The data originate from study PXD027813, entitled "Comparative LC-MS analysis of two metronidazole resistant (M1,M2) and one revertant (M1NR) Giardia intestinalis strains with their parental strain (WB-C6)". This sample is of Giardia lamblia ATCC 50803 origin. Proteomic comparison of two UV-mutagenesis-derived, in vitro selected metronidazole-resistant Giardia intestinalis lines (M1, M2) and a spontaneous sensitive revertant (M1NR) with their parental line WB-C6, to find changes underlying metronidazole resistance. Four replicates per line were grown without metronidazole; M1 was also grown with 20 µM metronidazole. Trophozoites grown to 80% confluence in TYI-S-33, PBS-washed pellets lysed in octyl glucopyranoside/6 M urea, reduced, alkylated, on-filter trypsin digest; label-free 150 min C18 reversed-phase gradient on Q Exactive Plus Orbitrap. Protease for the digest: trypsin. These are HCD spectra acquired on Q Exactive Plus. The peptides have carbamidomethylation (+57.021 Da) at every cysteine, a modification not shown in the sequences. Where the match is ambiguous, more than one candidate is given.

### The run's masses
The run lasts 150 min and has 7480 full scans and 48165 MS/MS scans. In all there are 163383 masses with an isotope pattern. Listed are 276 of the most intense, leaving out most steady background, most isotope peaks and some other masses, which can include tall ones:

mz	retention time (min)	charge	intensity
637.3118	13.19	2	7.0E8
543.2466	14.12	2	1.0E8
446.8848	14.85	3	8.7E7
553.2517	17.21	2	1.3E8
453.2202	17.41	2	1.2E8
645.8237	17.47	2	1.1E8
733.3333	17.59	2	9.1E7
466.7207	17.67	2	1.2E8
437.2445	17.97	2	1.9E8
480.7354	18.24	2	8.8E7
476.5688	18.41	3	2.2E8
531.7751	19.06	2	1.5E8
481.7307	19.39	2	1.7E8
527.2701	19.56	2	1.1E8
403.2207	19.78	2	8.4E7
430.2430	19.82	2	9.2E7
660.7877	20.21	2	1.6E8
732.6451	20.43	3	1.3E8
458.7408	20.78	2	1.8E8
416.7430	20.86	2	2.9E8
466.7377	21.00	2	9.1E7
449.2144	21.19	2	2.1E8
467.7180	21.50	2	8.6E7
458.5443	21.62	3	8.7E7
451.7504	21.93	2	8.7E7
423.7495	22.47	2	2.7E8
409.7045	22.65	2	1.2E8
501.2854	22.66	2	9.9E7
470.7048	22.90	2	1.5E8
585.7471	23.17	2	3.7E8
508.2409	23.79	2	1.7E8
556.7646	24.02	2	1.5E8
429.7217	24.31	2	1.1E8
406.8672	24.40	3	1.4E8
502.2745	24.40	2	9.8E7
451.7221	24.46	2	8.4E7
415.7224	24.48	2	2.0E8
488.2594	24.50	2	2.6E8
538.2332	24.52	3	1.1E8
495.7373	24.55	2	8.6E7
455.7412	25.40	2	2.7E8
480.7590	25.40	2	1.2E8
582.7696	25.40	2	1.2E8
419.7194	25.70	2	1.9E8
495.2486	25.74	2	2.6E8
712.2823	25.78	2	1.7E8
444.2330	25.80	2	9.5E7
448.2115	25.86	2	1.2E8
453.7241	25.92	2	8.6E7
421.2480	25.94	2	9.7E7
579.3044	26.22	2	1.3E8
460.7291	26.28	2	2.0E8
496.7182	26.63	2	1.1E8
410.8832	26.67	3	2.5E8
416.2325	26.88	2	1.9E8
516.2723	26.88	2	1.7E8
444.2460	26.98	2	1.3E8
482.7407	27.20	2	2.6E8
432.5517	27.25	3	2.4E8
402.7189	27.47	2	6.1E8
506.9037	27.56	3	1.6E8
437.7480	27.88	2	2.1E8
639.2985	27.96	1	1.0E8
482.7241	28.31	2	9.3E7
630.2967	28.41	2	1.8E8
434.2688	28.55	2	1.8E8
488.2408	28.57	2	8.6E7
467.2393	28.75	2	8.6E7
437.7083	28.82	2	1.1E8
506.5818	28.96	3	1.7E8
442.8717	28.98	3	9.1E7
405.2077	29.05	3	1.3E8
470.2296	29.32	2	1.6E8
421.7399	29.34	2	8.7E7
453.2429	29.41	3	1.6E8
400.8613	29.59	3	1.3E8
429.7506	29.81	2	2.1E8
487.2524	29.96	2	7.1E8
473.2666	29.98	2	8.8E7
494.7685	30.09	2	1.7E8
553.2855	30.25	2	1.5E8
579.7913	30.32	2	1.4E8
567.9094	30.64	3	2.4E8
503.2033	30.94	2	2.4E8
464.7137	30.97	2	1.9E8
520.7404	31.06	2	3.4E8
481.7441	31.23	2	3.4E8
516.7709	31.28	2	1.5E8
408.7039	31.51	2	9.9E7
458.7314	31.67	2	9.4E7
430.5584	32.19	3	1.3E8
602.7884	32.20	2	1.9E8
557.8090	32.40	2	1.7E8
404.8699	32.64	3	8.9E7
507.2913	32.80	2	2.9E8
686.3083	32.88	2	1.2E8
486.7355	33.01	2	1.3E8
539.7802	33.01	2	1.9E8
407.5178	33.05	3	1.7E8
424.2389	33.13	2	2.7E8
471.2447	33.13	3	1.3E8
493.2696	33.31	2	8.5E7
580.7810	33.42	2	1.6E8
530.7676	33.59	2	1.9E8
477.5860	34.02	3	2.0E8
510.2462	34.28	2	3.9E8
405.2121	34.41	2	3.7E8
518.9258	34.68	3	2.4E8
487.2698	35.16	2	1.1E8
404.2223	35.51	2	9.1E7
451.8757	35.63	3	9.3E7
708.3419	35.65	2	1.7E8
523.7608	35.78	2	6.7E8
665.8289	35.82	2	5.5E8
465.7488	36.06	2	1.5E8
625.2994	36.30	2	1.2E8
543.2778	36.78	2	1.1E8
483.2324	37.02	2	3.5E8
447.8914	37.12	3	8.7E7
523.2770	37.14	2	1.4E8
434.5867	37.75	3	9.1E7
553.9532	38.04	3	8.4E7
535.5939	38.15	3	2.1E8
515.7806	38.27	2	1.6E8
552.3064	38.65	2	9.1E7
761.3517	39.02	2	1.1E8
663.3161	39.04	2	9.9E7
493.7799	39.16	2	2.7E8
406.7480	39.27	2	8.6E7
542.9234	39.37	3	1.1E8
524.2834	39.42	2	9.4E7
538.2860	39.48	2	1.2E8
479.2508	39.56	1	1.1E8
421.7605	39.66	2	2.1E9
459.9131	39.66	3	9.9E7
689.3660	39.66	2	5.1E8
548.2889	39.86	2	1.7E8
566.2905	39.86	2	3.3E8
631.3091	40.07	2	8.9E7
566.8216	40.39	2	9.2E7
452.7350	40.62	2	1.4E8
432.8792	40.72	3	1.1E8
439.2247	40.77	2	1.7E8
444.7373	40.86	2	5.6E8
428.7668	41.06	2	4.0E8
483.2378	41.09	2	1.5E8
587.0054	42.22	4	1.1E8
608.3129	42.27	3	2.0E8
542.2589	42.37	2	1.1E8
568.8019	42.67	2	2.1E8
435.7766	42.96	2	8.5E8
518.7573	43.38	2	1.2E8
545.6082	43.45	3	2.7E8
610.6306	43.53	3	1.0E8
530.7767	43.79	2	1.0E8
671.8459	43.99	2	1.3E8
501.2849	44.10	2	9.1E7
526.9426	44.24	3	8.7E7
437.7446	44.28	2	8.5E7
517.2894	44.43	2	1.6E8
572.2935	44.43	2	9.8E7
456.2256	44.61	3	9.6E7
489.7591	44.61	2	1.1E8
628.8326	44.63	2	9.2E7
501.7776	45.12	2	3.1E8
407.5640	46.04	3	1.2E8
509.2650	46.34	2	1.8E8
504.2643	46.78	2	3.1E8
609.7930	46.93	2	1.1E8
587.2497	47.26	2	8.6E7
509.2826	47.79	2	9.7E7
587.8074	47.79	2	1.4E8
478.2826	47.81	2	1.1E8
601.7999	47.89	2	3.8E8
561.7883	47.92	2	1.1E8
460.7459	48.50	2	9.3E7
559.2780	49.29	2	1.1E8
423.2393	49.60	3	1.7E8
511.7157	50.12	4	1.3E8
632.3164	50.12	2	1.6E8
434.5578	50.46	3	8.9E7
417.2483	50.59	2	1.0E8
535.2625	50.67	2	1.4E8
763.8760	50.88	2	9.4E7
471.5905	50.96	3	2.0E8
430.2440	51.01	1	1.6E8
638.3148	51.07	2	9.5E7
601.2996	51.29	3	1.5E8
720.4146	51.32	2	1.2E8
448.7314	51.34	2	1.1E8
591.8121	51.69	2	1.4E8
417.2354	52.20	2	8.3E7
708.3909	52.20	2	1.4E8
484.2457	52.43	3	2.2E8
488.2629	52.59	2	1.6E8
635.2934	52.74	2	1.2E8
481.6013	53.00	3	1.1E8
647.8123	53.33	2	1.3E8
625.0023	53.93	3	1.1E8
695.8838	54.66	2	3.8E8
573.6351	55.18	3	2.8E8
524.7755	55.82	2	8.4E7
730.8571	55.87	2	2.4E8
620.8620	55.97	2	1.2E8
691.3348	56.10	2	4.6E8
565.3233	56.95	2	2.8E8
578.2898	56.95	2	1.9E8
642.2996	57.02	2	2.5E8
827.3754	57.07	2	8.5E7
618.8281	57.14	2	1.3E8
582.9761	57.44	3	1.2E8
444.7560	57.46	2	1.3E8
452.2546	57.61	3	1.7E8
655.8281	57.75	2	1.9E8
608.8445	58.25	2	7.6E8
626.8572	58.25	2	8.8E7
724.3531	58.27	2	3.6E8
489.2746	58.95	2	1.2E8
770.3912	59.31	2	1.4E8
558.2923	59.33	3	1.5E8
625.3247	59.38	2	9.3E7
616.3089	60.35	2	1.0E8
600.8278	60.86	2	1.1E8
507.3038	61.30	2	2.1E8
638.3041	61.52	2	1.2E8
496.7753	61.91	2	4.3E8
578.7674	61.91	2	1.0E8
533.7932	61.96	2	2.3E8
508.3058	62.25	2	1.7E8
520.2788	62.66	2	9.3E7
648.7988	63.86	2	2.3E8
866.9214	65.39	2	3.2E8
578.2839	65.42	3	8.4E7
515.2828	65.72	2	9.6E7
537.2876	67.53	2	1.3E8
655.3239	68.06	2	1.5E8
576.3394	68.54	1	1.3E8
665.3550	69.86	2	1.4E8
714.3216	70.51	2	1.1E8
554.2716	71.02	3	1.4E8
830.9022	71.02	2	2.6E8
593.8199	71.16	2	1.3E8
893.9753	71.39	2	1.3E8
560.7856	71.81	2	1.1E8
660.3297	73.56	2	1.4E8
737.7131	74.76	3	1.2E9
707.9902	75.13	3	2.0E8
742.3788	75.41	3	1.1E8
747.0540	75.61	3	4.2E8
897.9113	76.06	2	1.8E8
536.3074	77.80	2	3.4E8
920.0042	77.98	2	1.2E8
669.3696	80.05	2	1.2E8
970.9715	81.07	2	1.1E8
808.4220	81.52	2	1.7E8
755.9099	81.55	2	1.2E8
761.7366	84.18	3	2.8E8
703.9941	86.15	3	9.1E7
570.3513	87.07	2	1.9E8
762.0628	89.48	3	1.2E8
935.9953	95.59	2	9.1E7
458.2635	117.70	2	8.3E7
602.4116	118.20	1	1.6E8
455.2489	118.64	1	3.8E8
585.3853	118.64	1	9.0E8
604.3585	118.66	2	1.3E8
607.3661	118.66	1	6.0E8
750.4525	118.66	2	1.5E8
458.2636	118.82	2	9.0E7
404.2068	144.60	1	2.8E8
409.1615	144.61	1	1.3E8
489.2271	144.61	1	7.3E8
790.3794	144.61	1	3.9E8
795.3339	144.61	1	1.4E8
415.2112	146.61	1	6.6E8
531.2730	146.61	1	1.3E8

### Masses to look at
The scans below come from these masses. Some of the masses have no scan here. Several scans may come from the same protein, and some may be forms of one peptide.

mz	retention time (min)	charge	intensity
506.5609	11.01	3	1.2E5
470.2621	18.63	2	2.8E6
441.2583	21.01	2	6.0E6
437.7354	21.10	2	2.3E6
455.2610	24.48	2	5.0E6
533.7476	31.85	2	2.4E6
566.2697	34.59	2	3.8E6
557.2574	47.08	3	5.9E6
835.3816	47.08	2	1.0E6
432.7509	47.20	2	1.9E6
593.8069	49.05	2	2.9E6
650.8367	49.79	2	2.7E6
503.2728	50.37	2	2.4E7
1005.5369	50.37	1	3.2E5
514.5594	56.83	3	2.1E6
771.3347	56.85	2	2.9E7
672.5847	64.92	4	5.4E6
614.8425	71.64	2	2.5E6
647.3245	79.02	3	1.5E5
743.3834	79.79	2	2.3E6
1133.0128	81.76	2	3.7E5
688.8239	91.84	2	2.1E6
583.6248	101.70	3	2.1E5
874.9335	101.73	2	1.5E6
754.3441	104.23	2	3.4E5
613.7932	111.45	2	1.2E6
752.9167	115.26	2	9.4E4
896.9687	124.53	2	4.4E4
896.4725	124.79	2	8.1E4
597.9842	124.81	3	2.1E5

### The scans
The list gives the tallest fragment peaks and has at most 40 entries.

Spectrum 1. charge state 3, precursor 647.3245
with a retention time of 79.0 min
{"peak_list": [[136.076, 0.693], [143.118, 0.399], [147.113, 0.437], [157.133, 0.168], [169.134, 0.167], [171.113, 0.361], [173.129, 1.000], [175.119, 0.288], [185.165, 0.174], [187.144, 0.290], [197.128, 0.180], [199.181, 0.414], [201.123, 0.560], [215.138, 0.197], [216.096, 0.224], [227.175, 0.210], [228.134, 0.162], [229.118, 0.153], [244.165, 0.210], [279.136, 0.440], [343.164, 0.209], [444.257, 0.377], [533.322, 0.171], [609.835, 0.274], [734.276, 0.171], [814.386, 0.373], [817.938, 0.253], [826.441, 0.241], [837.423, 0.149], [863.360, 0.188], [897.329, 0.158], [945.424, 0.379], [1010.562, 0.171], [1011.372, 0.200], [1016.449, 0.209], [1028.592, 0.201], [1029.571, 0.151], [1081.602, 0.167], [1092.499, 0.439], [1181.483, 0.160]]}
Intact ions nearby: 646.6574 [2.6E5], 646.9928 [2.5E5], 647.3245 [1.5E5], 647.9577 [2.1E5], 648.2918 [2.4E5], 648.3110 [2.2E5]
Suggested sequence: DGMTALMHAAIGSHADIVK as its M+2 isotope (high)
Source protein: Ankyrin repeat protein 1 (GL50803_0032778, A8BXE6)
Peak annotations: 147.113 y1 | 826.441 y8 | 1010.562 y10 | 1081.602 y11 | 609.835 y12²⁺ | 817.938 y16²⁺

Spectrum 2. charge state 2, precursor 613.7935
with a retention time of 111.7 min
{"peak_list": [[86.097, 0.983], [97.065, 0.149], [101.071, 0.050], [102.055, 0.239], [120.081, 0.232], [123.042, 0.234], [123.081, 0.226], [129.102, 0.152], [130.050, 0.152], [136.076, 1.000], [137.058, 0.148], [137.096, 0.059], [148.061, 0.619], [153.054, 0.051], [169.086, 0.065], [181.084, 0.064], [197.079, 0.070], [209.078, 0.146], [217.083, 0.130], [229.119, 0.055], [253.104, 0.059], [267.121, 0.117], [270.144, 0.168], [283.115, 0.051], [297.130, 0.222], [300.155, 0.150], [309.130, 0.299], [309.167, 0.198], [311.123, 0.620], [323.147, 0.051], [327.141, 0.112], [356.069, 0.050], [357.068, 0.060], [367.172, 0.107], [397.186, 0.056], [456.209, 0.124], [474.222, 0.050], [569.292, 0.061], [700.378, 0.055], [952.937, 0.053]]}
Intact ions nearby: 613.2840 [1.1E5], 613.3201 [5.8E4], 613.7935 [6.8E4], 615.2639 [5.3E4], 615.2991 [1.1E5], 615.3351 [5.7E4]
Suggested sequence: SSIADLLSEYE (high)
Source protein: Ankyrin repeat protein 1 (GL50803_0032778, A8BXE6)
Peak annotations: 148.061 y1 | 311.123 y2 | 474.222 b5 | 700.378 b7 | 130.050 y1-H2O | 270.144 b3-H2O | 456.209 b5-H2O | 569.292 b6-H2O | 217.083 int. SE | 229.119 int. DL | 300.155 int. IAD | 86.097 imm. L/I | 102.055 imm. E | 136.076 imm. Y

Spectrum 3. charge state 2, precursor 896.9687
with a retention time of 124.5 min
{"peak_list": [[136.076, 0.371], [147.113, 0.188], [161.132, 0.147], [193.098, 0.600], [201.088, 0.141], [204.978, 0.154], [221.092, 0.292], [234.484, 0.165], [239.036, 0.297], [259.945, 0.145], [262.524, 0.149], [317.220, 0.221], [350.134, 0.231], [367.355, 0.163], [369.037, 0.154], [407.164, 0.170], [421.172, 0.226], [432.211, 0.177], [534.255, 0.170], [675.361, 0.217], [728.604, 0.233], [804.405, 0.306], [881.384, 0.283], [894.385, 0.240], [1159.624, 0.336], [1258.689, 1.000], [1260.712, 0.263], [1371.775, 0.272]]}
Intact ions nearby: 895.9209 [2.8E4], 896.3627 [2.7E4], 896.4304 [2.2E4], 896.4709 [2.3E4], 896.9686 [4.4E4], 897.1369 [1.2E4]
Suggested sequence: GYEAIVELLEQETGIK as its M+1 isotope (high)
Source protein: Ankyrin repeat protein 1 (GL50803_0032778, A8BXE6)
Peak annotations: 147.113 y1 | 317.220 y3 | 675.361 y6 | 804.405 y7 | 1159.624 y10 | 1258.689 y11 | 1371.775 y12 | 221.092 b2 | 350.134 b3 | 421.172 b4 | 534.255 b5 | 193.098 a2 | 201.088 int. EA | 136.076 imm. Y

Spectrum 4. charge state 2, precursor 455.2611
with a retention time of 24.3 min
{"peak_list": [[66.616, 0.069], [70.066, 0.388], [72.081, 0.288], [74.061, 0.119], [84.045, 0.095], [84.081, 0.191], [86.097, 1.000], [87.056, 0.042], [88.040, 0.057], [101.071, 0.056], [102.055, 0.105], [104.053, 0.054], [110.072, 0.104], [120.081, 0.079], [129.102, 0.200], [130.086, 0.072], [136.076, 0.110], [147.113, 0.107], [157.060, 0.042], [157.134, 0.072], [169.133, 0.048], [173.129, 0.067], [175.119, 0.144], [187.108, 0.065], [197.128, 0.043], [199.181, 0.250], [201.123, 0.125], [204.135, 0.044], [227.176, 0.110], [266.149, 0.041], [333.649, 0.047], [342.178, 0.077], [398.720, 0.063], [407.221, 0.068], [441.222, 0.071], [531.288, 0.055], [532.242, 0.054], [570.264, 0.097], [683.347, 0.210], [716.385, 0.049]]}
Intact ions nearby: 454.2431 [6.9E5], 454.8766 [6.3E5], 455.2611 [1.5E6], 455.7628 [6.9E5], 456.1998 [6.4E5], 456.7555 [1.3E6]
Suggested sequence: LLLEHER (very high)
Source protein: Ankyrin repeat protein 1 (GL50803_0032778, A8BXE6)
Peak annotations: 175.119 y1 | 441.222 y3 | 570.264 y4 | 683.347 y5 | 342.178 y5²⁺ | 398.720 y6²⁺ | 227.176 b2 | 199.181 a2 | 84.045 imm. E-H2O | 86.097 imm. L/I | 102.055 imm. E | 110.072 imm. H

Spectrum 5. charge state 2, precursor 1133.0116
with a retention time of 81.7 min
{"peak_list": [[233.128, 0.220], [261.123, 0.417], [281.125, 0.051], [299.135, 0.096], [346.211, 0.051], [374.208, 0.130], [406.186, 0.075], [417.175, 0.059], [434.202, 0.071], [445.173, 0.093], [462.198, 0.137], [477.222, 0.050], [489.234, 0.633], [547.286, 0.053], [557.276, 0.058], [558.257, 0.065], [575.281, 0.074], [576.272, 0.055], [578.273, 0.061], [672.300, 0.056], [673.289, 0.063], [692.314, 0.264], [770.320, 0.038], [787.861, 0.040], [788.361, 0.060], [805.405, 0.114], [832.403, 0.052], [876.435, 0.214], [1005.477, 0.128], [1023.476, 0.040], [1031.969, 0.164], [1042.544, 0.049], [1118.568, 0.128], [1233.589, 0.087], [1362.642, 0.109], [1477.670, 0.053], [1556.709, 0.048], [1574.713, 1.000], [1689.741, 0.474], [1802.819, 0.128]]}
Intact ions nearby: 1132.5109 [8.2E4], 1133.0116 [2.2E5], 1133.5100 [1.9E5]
Suggested sequence: NSPYIDPDEDLEAINTACAR as its M+1 isotope (very high)
Source protein: Ribulose-phosphate 3-epimerase (GL50803_0010324, A8B2G9)
Peak annotations: 406.186 y3 | 477.222 y4 | 578.273 y5 | 692.314 y6 | 805.405 y7 | 876.435 y8 | 1005.477 y9 | 1118.568 y10 | 1233.589 y11 | 1362.642 y12 | 1477.670 y13 | 1574.713 y14 | 787.861 y14²⁺ | 1689.741 y15 | 1802.819 y16 | 1031.969 y18²⁺ | 299.135 b3 | 462.198 b4 | 575.281 b5 | 1556.709 y14-H2O | 281.125 b3-H2O | 445.173 b4-NH3 | 557.276 b5-H2O | 558.257 b5-NH3 | 672.300 b6-H2O | 673.289 b6-NH3 | 434.202 a4 | 547.286 a5 | 233.128 int. PY-CO | 261.123 int. PY | 374.208 int. PYI | 489.234 int. PYID | 788.361 y14²⁺+i

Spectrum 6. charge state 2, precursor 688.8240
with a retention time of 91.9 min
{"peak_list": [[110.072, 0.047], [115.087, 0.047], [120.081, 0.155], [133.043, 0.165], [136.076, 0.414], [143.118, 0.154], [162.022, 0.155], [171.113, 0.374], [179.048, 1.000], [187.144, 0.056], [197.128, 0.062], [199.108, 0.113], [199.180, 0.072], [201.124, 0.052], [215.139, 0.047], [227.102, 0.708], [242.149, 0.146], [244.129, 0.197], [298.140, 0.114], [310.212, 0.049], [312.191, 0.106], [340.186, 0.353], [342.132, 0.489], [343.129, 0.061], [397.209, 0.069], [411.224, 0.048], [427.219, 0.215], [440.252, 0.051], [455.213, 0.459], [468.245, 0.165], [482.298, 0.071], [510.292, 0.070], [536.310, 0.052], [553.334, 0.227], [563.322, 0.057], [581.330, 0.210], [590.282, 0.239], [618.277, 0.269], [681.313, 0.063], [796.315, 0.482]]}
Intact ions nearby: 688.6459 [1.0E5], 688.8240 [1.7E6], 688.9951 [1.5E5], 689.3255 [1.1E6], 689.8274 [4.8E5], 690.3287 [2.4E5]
Suggested sequence: GLAPEIPEDLYC (high)
Source protein: Ribosomal protein S13 (GL50803_0016652, A8BE02)
Peak annotations: 179.048 y1 | 796.315 y6 | 171.113 b2 | 242.149 b3 | 468.245 b5 | 581.330 b6 | 563.322 b6-H2O | 143.118 a2 | 440.252 a5 | 553.334 a6 | 298.140 int. APE | 340.186 int. PEI | 342.132 int. PED | 411.224 int. LAPE | 455.213 int. IPED | 618.277 int. PEDLY | 681.313 int. PEIPED | 133.043 imm. C(cam) | 136.076 imm. Y

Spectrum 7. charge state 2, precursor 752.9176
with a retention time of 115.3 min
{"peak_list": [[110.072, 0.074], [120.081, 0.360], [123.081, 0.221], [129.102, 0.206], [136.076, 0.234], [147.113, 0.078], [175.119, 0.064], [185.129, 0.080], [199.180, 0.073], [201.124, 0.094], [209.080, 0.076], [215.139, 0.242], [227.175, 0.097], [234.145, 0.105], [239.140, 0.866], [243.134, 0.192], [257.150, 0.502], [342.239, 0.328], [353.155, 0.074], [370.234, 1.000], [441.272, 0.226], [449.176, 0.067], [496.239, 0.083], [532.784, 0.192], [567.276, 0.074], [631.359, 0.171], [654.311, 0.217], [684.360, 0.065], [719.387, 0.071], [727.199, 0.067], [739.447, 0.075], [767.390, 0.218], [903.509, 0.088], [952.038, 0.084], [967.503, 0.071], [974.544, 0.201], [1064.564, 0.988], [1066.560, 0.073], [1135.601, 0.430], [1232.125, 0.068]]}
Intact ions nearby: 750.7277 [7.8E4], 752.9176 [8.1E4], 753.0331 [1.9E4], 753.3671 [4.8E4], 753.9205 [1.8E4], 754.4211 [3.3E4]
Suggested sequence: (+42.01)-TLIAPSILSADFSK (very high)
Source protein: Ribulose-phosphate 3-epimerase (GL50803_0010324, A8B2G9)
Peak annotations: 147.113 y1 | 234.145 y2 | 496.239 y4 | 567.276 y5 | 654.311 y6 | 767.390 y7 | 967.503 y9 | 1064.564 y10 | 532.784 y10²⁺ | 1135.601 y11 | 257.150 b2 | 370.234 b3 | 441.272 b4 | 129.102 y1-H2O | 239.140 b2-H2O | 342.239 a3 | 185.129 int. IA | 199.180 int. LI-CO | 201.124 int. SI | 227.175 int. LI | 120.081 imm. F

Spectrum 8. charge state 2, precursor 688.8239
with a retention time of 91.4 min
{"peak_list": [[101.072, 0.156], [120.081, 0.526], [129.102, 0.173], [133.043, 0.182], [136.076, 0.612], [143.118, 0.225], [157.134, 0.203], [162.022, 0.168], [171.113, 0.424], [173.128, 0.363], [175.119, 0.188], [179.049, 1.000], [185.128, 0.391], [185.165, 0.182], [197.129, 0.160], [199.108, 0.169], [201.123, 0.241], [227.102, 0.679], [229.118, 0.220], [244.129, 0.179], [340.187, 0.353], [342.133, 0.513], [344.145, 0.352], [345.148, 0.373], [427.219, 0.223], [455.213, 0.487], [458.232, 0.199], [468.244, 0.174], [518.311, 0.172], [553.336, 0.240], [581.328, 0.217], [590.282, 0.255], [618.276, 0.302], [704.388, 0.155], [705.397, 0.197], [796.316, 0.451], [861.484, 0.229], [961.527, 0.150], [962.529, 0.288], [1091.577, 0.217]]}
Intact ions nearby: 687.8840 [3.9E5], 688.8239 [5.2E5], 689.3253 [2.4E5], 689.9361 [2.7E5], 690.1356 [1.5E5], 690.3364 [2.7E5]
The same precursor as scan 6. The peaks in common include that scan's b2, b5, b6, y1 and y6.
Suggested sequence: GLAPEIPEDLYC (moderate)
Source protein: Ribosomal protein S13 (GL50803_0016652, A8BE02), if the peptide is right
Peak annotations: 179.049 y1 | 796.316 y6 | 171.113 b2 | 468.244 b5 | 581.328 b6 | 143.118 a2 | 553.336 a6 | 340.187 int. PEI | 455.213 int. IPED | 618.276 int. PEDLY | 133.043 imm. C(cam) | 136.076 imm. Y

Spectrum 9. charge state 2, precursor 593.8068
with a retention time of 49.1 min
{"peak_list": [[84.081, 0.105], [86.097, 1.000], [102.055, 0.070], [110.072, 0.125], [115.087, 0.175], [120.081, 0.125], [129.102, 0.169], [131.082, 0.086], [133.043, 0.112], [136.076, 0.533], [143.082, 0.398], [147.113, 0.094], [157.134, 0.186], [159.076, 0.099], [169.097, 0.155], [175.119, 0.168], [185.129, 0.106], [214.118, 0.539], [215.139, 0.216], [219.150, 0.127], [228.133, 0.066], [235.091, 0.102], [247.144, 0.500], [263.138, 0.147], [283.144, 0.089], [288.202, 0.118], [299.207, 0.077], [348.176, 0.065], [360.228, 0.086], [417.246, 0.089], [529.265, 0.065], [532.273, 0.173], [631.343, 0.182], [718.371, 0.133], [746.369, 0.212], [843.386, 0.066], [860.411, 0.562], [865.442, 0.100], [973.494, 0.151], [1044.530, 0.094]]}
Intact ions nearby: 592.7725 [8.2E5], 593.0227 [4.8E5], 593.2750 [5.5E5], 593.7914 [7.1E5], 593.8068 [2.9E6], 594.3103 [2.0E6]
Suggested sequence: AAALNDVDEIR (very high)
Source protein: Ankyrin repeat protein 1 (GL50803_0032778, A8BXE6)
Peak annotations: 175.119 y1 | 288.202 y2 | 417.246 y3 | 532.273 y4 | 631.343 y5 | 746.369 y6 | 860.411 y7 | 973.494 y8 | 1044.530 y9 | 143.082 b2 | 214.118 b3 | 843.386 y7-NH3 | 115.087 a2 | 157.134 int. AL-CO | 185.129 int. AL | 228.133 int. LN | 86.097 imm. L/I | 102.055 imm. E

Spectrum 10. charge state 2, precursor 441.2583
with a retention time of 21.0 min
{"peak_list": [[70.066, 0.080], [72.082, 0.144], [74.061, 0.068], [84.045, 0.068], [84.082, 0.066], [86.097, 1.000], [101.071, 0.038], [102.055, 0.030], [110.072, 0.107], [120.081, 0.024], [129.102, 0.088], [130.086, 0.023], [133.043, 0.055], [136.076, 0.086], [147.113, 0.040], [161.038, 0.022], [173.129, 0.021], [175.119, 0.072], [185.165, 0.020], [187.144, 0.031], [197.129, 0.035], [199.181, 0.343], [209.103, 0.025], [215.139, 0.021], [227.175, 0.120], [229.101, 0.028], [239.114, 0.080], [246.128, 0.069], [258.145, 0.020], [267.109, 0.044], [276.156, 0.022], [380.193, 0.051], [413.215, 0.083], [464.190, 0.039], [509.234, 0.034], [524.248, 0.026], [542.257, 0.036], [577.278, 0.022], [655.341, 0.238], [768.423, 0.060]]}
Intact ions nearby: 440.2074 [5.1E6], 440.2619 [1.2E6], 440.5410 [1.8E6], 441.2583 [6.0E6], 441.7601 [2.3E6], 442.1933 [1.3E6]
Suggested sequence: LLLEHEK (moderate) / ILLEHEK (very low)
Source protein: Ankyrin repeat protein 1 (GL50803_0032778, A8BXE6)
Peak annotations, assuming the first: 147.113 y1 | 276.156 y2 | 413.215 y3 | 542.257 y4 | 655.341 y5 | 768.423 y6 | 227.175 b2 | 129.102 y1-H2O | 130.086 y1-NH3 | 258.145 y2-H2O | 524.248 y4-H2O | 199.181 a2 | 239.114 int. EH-CO | 267.109 int. EH | 380.193 int. LEH | 509.234 int. LEHE | 84.045 imm. E-H2O | 84.082 imm. K-NH3 | 86.097 imm. L/I | 102.055 imm. E | 110.072 imm. H

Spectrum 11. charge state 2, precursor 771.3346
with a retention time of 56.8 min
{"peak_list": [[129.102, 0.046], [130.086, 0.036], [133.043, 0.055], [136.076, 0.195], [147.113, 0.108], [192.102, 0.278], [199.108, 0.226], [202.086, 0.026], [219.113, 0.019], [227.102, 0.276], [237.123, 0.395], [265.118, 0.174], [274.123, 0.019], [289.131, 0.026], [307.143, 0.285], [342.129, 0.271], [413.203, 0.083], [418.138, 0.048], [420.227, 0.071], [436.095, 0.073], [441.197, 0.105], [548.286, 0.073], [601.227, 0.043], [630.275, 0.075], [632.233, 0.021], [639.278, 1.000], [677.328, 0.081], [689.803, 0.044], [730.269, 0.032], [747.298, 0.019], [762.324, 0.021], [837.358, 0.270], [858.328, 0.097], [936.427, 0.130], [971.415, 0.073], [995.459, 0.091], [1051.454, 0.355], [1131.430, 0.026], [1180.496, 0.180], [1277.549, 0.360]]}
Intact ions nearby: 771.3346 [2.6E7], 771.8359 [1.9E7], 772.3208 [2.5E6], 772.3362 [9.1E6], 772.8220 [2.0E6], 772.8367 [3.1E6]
Suggested sequence: YTPEDVCEQICK (very high)
Source protein: Ribosomal protein S13 (GL50803_0016652, A8BE02)
Peak annotations: 147.113 y1 | 307.143 y2 | 420.227 y3 | 548.286 y4 | 677.328 y5 | 837.358 y6 | 936.427 y7 | 1051.454 y8 | 1180.496 y9 | 1277.549 y10 | 639.278 y10²⁺ | 689.803 y11²⁺ | 265.118 b2 | 129.102 y1-H2O | 130.086 y1-NH3 | 289.131 y2-H2O | 630.275 y10-H2O²⁺ | 237.123 a2 | 762.324 parent-H2O²⁺ | 199.108 int. TP | 227.102 int. PE | 274.123 int. IC | 342.129 int. PED | 418.138 int. CEQ | 441.197 int. PEDV | 601.227 int. PEDVC | 730.269 int. PEDVCE | 133.043 imm. C(cam) | 136.076 imm. Y

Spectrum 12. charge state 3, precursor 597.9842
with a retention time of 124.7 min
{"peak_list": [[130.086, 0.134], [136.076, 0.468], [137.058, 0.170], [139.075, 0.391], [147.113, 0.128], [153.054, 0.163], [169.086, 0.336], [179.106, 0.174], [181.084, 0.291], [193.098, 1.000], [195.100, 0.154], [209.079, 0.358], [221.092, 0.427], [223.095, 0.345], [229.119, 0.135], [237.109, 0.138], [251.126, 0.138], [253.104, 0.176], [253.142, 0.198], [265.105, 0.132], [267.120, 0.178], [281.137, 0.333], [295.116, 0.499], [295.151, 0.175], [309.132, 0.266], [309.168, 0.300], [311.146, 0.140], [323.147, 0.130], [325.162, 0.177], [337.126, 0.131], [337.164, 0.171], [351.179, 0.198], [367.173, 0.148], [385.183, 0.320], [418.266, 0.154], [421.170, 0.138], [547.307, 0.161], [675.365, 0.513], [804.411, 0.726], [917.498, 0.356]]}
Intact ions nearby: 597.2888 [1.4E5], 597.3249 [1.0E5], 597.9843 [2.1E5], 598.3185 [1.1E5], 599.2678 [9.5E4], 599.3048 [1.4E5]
Suggested sequence: GYEAIVELLEQETGIK (very high)
Source protein: Ankyrin repeat protein 1 (GL50803_0032778, A8BXE6)
Peak annotations: 147.113 y1 | 418.266 y4 | 547.307 y5 | 675.365 y6 | 804.411 y7 | 917.498 y8 | 221.092 b2 | 421.170 b4 | 130.086 y1-NH3 | 193.098 a2 | 136.076 imm. Y

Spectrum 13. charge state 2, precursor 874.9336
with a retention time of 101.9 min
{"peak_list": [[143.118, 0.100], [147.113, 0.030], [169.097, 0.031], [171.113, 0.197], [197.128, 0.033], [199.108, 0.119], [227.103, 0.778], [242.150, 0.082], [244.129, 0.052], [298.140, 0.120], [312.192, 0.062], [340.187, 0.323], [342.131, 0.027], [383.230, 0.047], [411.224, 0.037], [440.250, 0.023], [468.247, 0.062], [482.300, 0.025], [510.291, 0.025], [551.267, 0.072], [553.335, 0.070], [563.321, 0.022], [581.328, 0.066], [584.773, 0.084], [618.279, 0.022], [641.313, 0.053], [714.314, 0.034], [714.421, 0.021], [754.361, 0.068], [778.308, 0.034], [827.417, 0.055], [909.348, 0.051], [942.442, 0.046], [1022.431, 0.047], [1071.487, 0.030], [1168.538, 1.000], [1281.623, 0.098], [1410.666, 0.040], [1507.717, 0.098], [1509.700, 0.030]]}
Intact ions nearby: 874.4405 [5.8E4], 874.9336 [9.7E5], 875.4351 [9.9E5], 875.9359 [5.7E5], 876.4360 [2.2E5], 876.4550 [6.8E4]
Compared with scan 6, the neutral mass is about 372.22 Da heavier. The peaks in common include scan 6's b2, b3, b5 and b6. Moved by the same mass: scan 6's y1 to 551.267 (y4 here), y6 to 1168.538 (y9 here).
Suggested sequence: GLAPEIPEDLYCMIK (very high)
Source protein: Ribosomal protein S13 (GL50803_0016652, A8BE02)
Peak annotations: 147.113 y1 | 551.267 y4 | 827.417 y6 | 942.442 y7 | 1071.487 y8 | 1168.538 y9 | 584.773 y9²⁺ | 1281.623 y10 | 641.313 y10²⁺ | 1410.666 y11 | 1507.717 y12 | 754.361 y12²⁺ | 171.113 b2 | 242.150 b3 | 468.247 b5 | 581.328 b6 | 563.321 b6-H2O | 143.118 a2 | 440.250 a5 | 553.335 a6 | 169.097 int. AP | 199.108 int. PE-CO | 227.103 int. PE | 298.140 int. APE | 340.187 int. PEI | 342.131 int. PED | 411.224 int. LAPE | 618.279 int. PEDLY | 778.308 int. PEDLYC

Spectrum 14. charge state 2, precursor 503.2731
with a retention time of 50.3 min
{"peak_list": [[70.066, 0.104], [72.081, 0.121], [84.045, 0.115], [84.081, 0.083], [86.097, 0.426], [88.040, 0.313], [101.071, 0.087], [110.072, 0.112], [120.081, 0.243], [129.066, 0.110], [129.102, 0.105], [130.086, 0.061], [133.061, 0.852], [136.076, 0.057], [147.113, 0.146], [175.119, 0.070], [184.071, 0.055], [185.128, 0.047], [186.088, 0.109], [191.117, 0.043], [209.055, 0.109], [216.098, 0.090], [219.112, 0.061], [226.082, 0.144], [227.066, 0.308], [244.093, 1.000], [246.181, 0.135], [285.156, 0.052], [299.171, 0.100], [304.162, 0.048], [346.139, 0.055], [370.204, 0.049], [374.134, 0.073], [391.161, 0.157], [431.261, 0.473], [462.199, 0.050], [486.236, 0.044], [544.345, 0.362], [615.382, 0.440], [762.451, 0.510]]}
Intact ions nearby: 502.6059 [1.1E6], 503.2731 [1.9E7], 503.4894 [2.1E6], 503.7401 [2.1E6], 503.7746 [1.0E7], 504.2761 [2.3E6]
Suggested sequence: DQFAIGQVK (very high)
Source protein: Ribosomal protein S13 (GL50803_0016652, A8BE02)
Peak annotations: 147.113 y1 | 246.181 y2 | 431.261 y4 | 544.345 y5 | 615.382 y6 | 762.451 y7 | 244.093 b2 | 391.161 b3 | 462.199 b4 | 129.102 y1-H2O | 130.086 y1-NH3 | 226.082 b2-H2O | 227.066 b2-NH3 | 374.134 b3-NH3 | 88.040 a1 | 216.098 a2 | 185.128 int. AI | 186.088 int. GQ | 191.117 int. FA-CO | 219.112 int. FA | 285.156 int. GQV | 299.171 int. IGQ | 72.081 imm. V | 84.045 imm. Q-NH3 | 84.081 imm. K-NH3 | 86.097 imm. L/I | 101.071 imm. Q | 120.081 imm. F

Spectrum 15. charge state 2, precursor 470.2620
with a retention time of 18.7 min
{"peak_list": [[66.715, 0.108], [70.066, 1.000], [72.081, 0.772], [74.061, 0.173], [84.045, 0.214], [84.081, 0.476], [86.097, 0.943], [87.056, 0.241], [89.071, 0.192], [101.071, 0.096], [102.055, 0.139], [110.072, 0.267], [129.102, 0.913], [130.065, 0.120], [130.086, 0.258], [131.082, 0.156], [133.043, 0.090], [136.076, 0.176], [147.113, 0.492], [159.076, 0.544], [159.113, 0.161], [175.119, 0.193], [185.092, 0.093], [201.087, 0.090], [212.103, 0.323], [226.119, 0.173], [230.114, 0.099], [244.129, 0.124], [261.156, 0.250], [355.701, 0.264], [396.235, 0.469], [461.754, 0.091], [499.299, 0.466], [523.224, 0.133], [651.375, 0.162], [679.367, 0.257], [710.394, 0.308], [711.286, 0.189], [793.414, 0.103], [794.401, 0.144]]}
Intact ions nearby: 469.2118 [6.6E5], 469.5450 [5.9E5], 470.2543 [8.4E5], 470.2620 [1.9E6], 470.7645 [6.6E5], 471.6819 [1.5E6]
Suggested sequence: RAPAPWNK (moderate)
Source protein: Ribosomal protein S13 (GL50803_0016652, A8BE02), if the peptide is right
Peak annotations: 147.113 y1 | 261.156 y2 | 396.235 b4 | 679.367 b6 | 793.414 b7 | 129.102 y1-H2O | 130.086 y1-NH3 | 244.129 y2-NH3 | 651.375 a6 | 70.066 imm. P | 84.081 imm. K-NH3 | 87.056 imm. N

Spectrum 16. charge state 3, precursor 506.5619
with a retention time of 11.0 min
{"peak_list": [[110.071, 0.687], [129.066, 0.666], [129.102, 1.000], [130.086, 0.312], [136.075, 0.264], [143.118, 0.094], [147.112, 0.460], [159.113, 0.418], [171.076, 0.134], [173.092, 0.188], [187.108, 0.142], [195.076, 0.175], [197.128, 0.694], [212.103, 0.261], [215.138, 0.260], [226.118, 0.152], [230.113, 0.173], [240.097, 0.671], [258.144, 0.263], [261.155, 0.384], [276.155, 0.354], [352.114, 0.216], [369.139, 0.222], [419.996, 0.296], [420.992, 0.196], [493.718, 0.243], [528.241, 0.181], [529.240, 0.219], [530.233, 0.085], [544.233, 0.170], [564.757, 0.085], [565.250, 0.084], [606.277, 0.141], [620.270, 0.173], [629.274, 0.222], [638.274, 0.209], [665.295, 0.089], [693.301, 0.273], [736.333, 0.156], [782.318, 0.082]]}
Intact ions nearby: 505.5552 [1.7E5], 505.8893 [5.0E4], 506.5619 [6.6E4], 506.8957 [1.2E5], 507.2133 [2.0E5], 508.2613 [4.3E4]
Suggested sequence: ELSTHEQSTEDNK (very high)
Source protein: Uncharacterized protein (GL50803_0060618, A0A644F503)
Peak annotations: 147.112 y1 | 261.155 y2 | 606.277 y5 | 693.301 y6 | 544.233 y9²⁺ | 638.274 y11²⁺ | 629.274 b11²⁺ | 129.102 y1-H2O | 130.086 y1-NH3 | 620.270 b11-H2O²⁺ | 215.138 a2 | 110.071 imm. H

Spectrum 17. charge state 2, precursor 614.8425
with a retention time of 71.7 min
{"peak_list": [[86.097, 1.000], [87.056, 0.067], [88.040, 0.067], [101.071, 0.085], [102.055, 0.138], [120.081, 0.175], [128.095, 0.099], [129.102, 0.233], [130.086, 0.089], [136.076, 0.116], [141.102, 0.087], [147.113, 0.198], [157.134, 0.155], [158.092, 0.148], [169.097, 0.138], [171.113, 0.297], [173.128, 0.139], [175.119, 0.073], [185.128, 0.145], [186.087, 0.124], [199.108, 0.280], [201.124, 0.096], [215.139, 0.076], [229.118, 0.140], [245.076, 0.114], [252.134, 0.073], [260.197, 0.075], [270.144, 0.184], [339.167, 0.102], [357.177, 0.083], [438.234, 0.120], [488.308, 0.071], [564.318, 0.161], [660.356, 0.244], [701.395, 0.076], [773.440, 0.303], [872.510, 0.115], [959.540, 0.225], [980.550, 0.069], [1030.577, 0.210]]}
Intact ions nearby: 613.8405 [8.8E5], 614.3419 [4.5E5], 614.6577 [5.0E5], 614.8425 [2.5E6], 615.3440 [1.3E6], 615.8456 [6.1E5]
Suggested sequence: TPASVIGDDLLK (very high)
Source protein: Ribulose-phosphate 3-epimerase (GL50803_0010324, A8B2G9)
Peak annotations: 147.113 y1 | 260.197 y2 | 488.308 y4 | 660.356 y6 | 773.440 y7 | 872.510 y8 | 959.540 y9 | 1030.577 y10 | 564.318 y11²⁺ | 199.108 b2 | 270.144 b3 | 357.177 b4 | 129.102 y1-H2O | 130.086 y1-NH3 | 252.134 b3-H2O | 339.167 b4-H2O | 438.234 b5-H2O | 171.113 a2 | 141.102 int. PA-CO | 169.097 int. PA | 201.124 int. DL-CO | 229.118 int. DL | 86.097 imm. L/I | 88.040 imm. D

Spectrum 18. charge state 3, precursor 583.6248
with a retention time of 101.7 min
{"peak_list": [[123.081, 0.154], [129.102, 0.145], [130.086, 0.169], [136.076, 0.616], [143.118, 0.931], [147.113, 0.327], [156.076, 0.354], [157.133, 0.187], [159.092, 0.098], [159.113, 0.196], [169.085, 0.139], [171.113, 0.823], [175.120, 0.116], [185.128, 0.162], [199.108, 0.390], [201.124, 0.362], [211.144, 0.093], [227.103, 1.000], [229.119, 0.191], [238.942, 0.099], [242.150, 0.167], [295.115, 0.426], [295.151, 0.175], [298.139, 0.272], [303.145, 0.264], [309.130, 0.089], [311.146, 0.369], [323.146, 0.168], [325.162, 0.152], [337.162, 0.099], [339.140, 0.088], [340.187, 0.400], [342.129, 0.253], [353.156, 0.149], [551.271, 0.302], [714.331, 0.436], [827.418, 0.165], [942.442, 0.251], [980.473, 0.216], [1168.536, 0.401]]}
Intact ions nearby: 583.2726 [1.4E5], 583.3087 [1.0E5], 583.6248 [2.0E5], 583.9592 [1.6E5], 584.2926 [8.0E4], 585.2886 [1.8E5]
Same neutral mass as scan 13, at another charge and at about the same time. Shared peaks include scan 13's b2, b3, y1, y4, y6, y7 and y9.
Suggested sequence: GLAPEIPEDLYCMIK (very high)
Source protein: Ribosomal protein S13 (GL50803_0016652, A8BE02)
Peak annotations: 147.113 y1 | 551.271 y4 | 714.331 y5 | 827.418 y6 | 942.442 y7 | 1168.536 y9 | 171.113 b2 | 242.150 b3 | 129.102 y1-H2O | 130.086 y1-NH3 | 143.118 a2 | 157.133 int. LA-CO | 185.128 int. LA | 199.108 int. PE-CO | 201.124 int. DL-CO | 211.144 int. IP | 227.103 int. PE | 229.119 int. DL | 298.139 int. APE | 340.187 int. PEI | 342.129 int. PED | 136.076 imm. Y

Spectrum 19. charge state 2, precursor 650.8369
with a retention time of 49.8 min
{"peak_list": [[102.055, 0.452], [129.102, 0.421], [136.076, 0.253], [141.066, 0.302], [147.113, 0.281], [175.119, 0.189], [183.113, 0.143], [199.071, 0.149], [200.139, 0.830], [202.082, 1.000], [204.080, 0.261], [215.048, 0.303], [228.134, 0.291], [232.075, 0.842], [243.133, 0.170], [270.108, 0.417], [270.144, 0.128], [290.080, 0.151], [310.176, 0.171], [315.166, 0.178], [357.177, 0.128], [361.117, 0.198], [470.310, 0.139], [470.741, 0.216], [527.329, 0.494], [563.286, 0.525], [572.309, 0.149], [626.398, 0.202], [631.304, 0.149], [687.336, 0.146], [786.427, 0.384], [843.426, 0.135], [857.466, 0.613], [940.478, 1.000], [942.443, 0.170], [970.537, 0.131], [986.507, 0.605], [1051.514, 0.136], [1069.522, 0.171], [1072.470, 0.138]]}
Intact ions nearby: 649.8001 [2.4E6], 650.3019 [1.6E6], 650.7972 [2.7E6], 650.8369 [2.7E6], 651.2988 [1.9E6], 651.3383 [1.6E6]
Suggested sequence: SNIEACVGPVVR (very high)
Source protein: Ankyrin repeat protein 1 (GL50803_0032778, A8BXE6)
Peak annotations: 175.119 y1 | 470.310 y4 | 527.329 y5 | 626.398 y6 | 786.427 y7 | 857.466 y8 | 986.507 y9 | 202.082 b2 | 315.166 b3 | 357.177 int. NIE | 361.117 int. EAC | 102.055 imm. E

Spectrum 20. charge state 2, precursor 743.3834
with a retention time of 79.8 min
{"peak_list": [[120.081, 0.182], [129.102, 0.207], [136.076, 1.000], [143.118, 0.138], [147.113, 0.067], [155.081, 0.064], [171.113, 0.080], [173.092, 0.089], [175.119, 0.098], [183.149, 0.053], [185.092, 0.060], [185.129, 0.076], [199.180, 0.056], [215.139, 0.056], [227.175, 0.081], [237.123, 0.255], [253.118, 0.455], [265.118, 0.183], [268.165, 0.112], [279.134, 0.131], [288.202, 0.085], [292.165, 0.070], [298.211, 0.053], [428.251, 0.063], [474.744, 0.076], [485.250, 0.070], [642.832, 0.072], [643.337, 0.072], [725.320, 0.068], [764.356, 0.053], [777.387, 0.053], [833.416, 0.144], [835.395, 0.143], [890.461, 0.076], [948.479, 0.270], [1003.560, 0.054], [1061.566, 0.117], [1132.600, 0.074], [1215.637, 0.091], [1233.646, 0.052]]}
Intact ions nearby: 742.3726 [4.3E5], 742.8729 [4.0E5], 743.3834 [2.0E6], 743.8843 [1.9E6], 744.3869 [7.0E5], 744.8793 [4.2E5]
Suggested sequence: YKSDQAAALLATYA (very high)
Source protein: Ribosomal protein S13 (GL50803_0016652, A8BE02)
Peak annotations: 253.118 y2 | 292.165 b2 | 764.356 b7 | 835.395 b8 | 948.479 b9 | 474.744 b9²⁺ | 1061.566 b10 | 1132.600 b11 | 1233.646 b12 | 1215.637 b12-H2O | 155.081 int. AT-H2O | 173.092 int. AT | 185.129 int. AL | 199.180 int. LL-CO | 227.175 int. LL | 237.123 int. TY-CO | 265.118 int. TY | 298.211 int. ALL | 136.076 imm. Y

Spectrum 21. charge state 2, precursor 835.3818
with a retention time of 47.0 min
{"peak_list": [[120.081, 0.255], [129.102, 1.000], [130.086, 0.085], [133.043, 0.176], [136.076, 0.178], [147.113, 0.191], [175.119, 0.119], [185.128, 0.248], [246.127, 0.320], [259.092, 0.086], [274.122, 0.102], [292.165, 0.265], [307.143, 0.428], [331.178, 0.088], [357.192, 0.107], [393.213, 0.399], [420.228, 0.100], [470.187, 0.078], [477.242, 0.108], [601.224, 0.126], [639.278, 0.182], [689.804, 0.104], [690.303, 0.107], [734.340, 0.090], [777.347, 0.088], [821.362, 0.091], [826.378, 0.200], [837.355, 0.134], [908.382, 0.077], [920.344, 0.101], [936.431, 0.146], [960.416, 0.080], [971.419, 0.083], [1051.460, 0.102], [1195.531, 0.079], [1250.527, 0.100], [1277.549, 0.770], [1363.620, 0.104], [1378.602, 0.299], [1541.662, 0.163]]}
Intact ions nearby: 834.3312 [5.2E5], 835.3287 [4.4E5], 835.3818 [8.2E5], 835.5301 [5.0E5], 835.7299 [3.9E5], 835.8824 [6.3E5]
Compared with scan 11, the neutral mass is about 128.09 Da heavier. Shared peaks include scan 11's y2, y3, y6, y7, y8, y10, y10²⁺ and y11²⁺. Shifted by that mass: scan 11's b2 to 393.213 (b3 here).
Suggested sequence: KYTPEDVCEQICK (very high)
Source protein: Ribosomal protein S13 (GL50803_0016652, A8BE02)
Peak annotations: 147.113 y1 | 307.143 y2 | 420.228 y3 | 837.355 y6 | 936.431 y7 | 1051.460 y8 | 1277.549 y10 | 639.278 y10²⁺ | 1378.602 y11 | 689.804 y11²⁺ | 1541.662 y12 | 292.165 b2 | 393.213 b3 | 734.340 b6 | 1250.527 b10 | 1363.620 b11 | 129.102 y1-H2O | 130.086 y1-NH3 | 826.378 parent-H2O²⁺ | 246.127 int. IC-CO | 274.122 int. IC | 133.043 imm. C(cam) | 136.076 imm. Y | 690.303 y11²⁺+i

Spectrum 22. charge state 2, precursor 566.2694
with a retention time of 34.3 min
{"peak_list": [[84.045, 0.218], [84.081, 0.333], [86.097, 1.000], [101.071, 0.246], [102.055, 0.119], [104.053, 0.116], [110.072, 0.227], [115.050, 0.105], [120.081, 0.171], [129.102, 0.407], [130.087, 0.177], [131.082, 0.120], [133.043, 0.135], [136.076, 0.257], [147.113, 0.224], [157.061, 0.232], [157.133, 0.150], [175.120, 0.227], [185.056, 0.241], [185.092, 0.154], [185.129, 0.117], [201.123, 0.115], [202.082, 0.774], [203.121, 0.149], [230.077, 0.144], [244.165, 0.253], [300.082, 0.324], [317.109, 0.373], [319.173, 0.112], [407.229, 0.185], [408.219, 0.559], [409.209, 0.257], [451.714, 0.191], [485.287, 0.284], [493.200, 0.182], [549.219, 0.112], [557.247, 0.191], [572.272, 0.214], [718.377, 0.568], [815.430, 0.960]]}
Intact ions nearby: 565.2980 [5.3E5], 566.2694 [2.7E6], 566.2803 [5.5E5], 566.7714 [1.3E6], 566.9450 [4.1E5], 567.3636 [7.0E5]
Suggested sequence: SNDPPVDYPK (very high)
Source protein: Ankyrin repeat protein 1 (GL50803_0032778, A8BXE6)
Peak annotations: 147.113 y1 | 244.165 y2 | 407.229 y3 | 718.377 y6 | 815.430 y7 | 408.219 y7²⁺ | 202.082 b2 | 317.109 b3 | 129.102 y1-H2O | 130.087 y1-NH3 | 185.056 b2-NH3 | 300.082 b3-NH3 | 493.200 b5-H2O | 230.077 int. ND | 409.209 int. DPPV | 572.272 int. PPVDY | 84.081 imm. K-NH3 | 136.076 imm. Y

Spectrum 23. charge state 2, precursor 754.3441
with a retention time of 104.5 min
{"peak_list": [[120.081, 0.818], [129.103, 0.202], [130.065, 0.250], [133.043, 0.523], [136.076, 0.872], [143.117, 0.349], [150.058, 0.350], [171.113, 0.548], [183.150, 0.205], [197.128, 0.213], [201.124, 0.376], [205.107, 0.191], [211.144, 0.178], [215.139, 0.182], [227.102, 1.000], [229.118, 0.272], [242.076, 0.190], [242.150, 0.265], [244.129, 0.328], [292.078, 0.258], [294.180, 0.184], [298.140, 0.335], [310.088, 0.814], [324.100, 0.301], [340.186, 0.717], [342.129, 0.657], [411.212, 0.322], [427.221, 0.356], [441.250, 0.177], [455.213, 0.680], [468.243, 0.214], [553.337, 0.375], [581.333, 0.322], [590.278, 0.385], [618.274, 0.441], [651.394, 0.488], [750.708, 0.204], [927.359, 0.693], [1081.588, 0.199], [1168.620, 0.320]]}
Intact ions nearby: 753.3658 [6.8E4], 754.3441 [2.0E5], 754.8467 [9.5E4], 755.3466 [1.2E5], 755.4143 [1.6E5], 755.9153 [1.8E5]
Compared with scan 6, this peptide measures about 131.04 Da heavier. Recurring here: scan 6's b2, b3, b5 and b6. Moved by the same mass: that scan's y1 to 310.088 (y2 here), y6 to 927.359 (y7 here).
Suggested sequence: GLAPEIPEDLYCM (very high)
Source protein: Ribosomal protein S13 (GL50803_0016652, A8BE02)
Peak annotations: 150.058 y1 | 310.088 y2 | 927.359 y7 | 171.113 b2 | 242.150 b3 | 468.243 b5 | 581.333 b6 | 292.078 y2-H2O | 143.117 a2 | 553.337 a6 | 298.140 int. APE | 340.186 int. PEI | 342.129 int. PED | 455.213 int. IPED | 618.274 int. PEDLY | 133.043 imm. C(cam) | 136.076 imm. Y

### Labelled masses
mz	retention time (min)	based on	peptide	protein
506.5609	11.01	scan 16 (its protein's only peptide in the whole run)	ELSTHEQSTEDNK	Uncharacterized protein (A0A644F503) (rests on one peptide)
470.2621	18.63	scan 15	RAPAPWNK (uncertain)	Ribosomal protein S13 (A8BE02), if the peptide is right
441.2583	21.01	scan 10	LLLEHEK (I or L uncertain)	Ankyrin repeat protein 1 (A8BXE6)
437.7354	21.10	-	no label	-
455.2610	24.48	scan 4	LLLEHER	Ankyrin repeat protein 1 (A8BXE6)
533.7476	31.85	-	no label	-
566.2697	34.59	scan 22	SNDPPVDYPK	Ankyrin repeat protein 1 (A8BXE6)
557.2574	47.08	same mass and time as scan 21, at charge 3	KYTPEDVCEQICK	Ribosomal protein S13 (A8BE02)
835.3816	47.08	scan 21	KYTPEDVCEQICK	Ribosomal protein S13 (A8BE02)
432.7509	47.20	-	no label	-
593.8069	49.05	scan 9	AAALNDVDEIR	Ankyrin repeat protein 1 (A8BXE6)
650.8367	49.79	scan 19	SNIEACVGPVVR	Ankyrin repeat protein 1 (A8BXE6)
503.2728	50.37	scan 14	DQFAIGQVK	Ribosomal protein S13 (A8BE02)
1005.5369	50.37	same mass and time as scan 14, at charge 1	DQFAIGQVK	Ribosomal protein S13 (A8BE02)
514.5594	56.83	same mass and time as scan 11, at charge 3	YTPEDVCEQICK	Ribosomal protein S13 (A8BE02)
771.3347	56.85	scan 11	YTPEDVCEQICK	Ribosomal protein S13 (A8BE02)
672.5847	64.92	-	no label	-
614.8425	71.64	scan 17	TPASVIGDDLLK	Ribulose-phosphate 3-epimerase (A8B2G9)
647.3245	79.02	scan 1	DGMTALMHAAIGSHADIVK as its M+2 isotope	Ankyrin repeat protein 1 (A8BXE6)
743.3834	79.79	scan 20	YKSDQAAALLATYA	Ribosomal protein S13 (A8BE02)
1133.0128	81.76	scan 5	NSPYIDPDEDLEAINTACAR as its M+1 isotope	Ribulose-phosphate 3-epimerase (A8B2G9)
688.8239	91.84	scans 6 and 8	GLAPEIPEDLYC	Ribosomal protein S13 (A8BE02)
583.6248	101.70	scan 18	GLAPEIPEDLYCMIK	Ribosomal protein S13 (A8BE02)
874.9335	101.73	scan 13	GLAPEIPEDLYCMIK	Ribosomal protein S13 (A8BE02)
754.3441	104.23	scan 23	GLAPEIPEDLYCM	Ribosomal protein S13 (A8BE02)
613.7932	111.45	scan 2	SSIADLLSEYE	Ankyrin repeat protein 1 (A8BXE6)
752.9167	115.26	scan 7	(+42.01)-TLIAPSILSADFSK	Ribulose-phosphate 3-epimerase (A8B2G9)
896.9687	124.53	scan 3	GYEAIVELLEQETGIK as its M+1 isotope	Ankyrin repeat protein 1 (A8BXE6)
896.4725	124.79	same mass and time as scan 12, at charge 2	GYEAIVELLEQETGIK	Ankyrin repeat protein 1 (A8BXE6)
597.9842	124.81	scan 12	GYEAIVELLEQETGIK	Ankyrin repeat protein 1 (A8BXE6)

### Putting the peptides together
- Scans 1, 2, 3, 4, 9, 10, 12, 19 and 22: 8 peptides of Ankyrin repeat protein 1 (GL50803_0032778, A8BXE6). These scans cover residues 11-22, 62-72, 265-274, 329-344, 428-434, 459-465, 471-489 and 578-588 of its 588 residues.
- Scans 5, 7 and 17: 3 peptides of Ribulose-phosphate 3-epimerase (GL50803_0010324, A8B2G9). These scans cover residues 2-15, 101-120 and 140-151 of its 241 residues.
- Scans 6, 11, 13, 14, 18, 20, 21 and 23: 7 peptides of Ribosomal protein S13 (GL50803_0016652, A8BE02). These scans cover residues 27-39, 56-64, 79-93 and 141-154 of its 154 residues. Scans 8 and 15 may belong here too.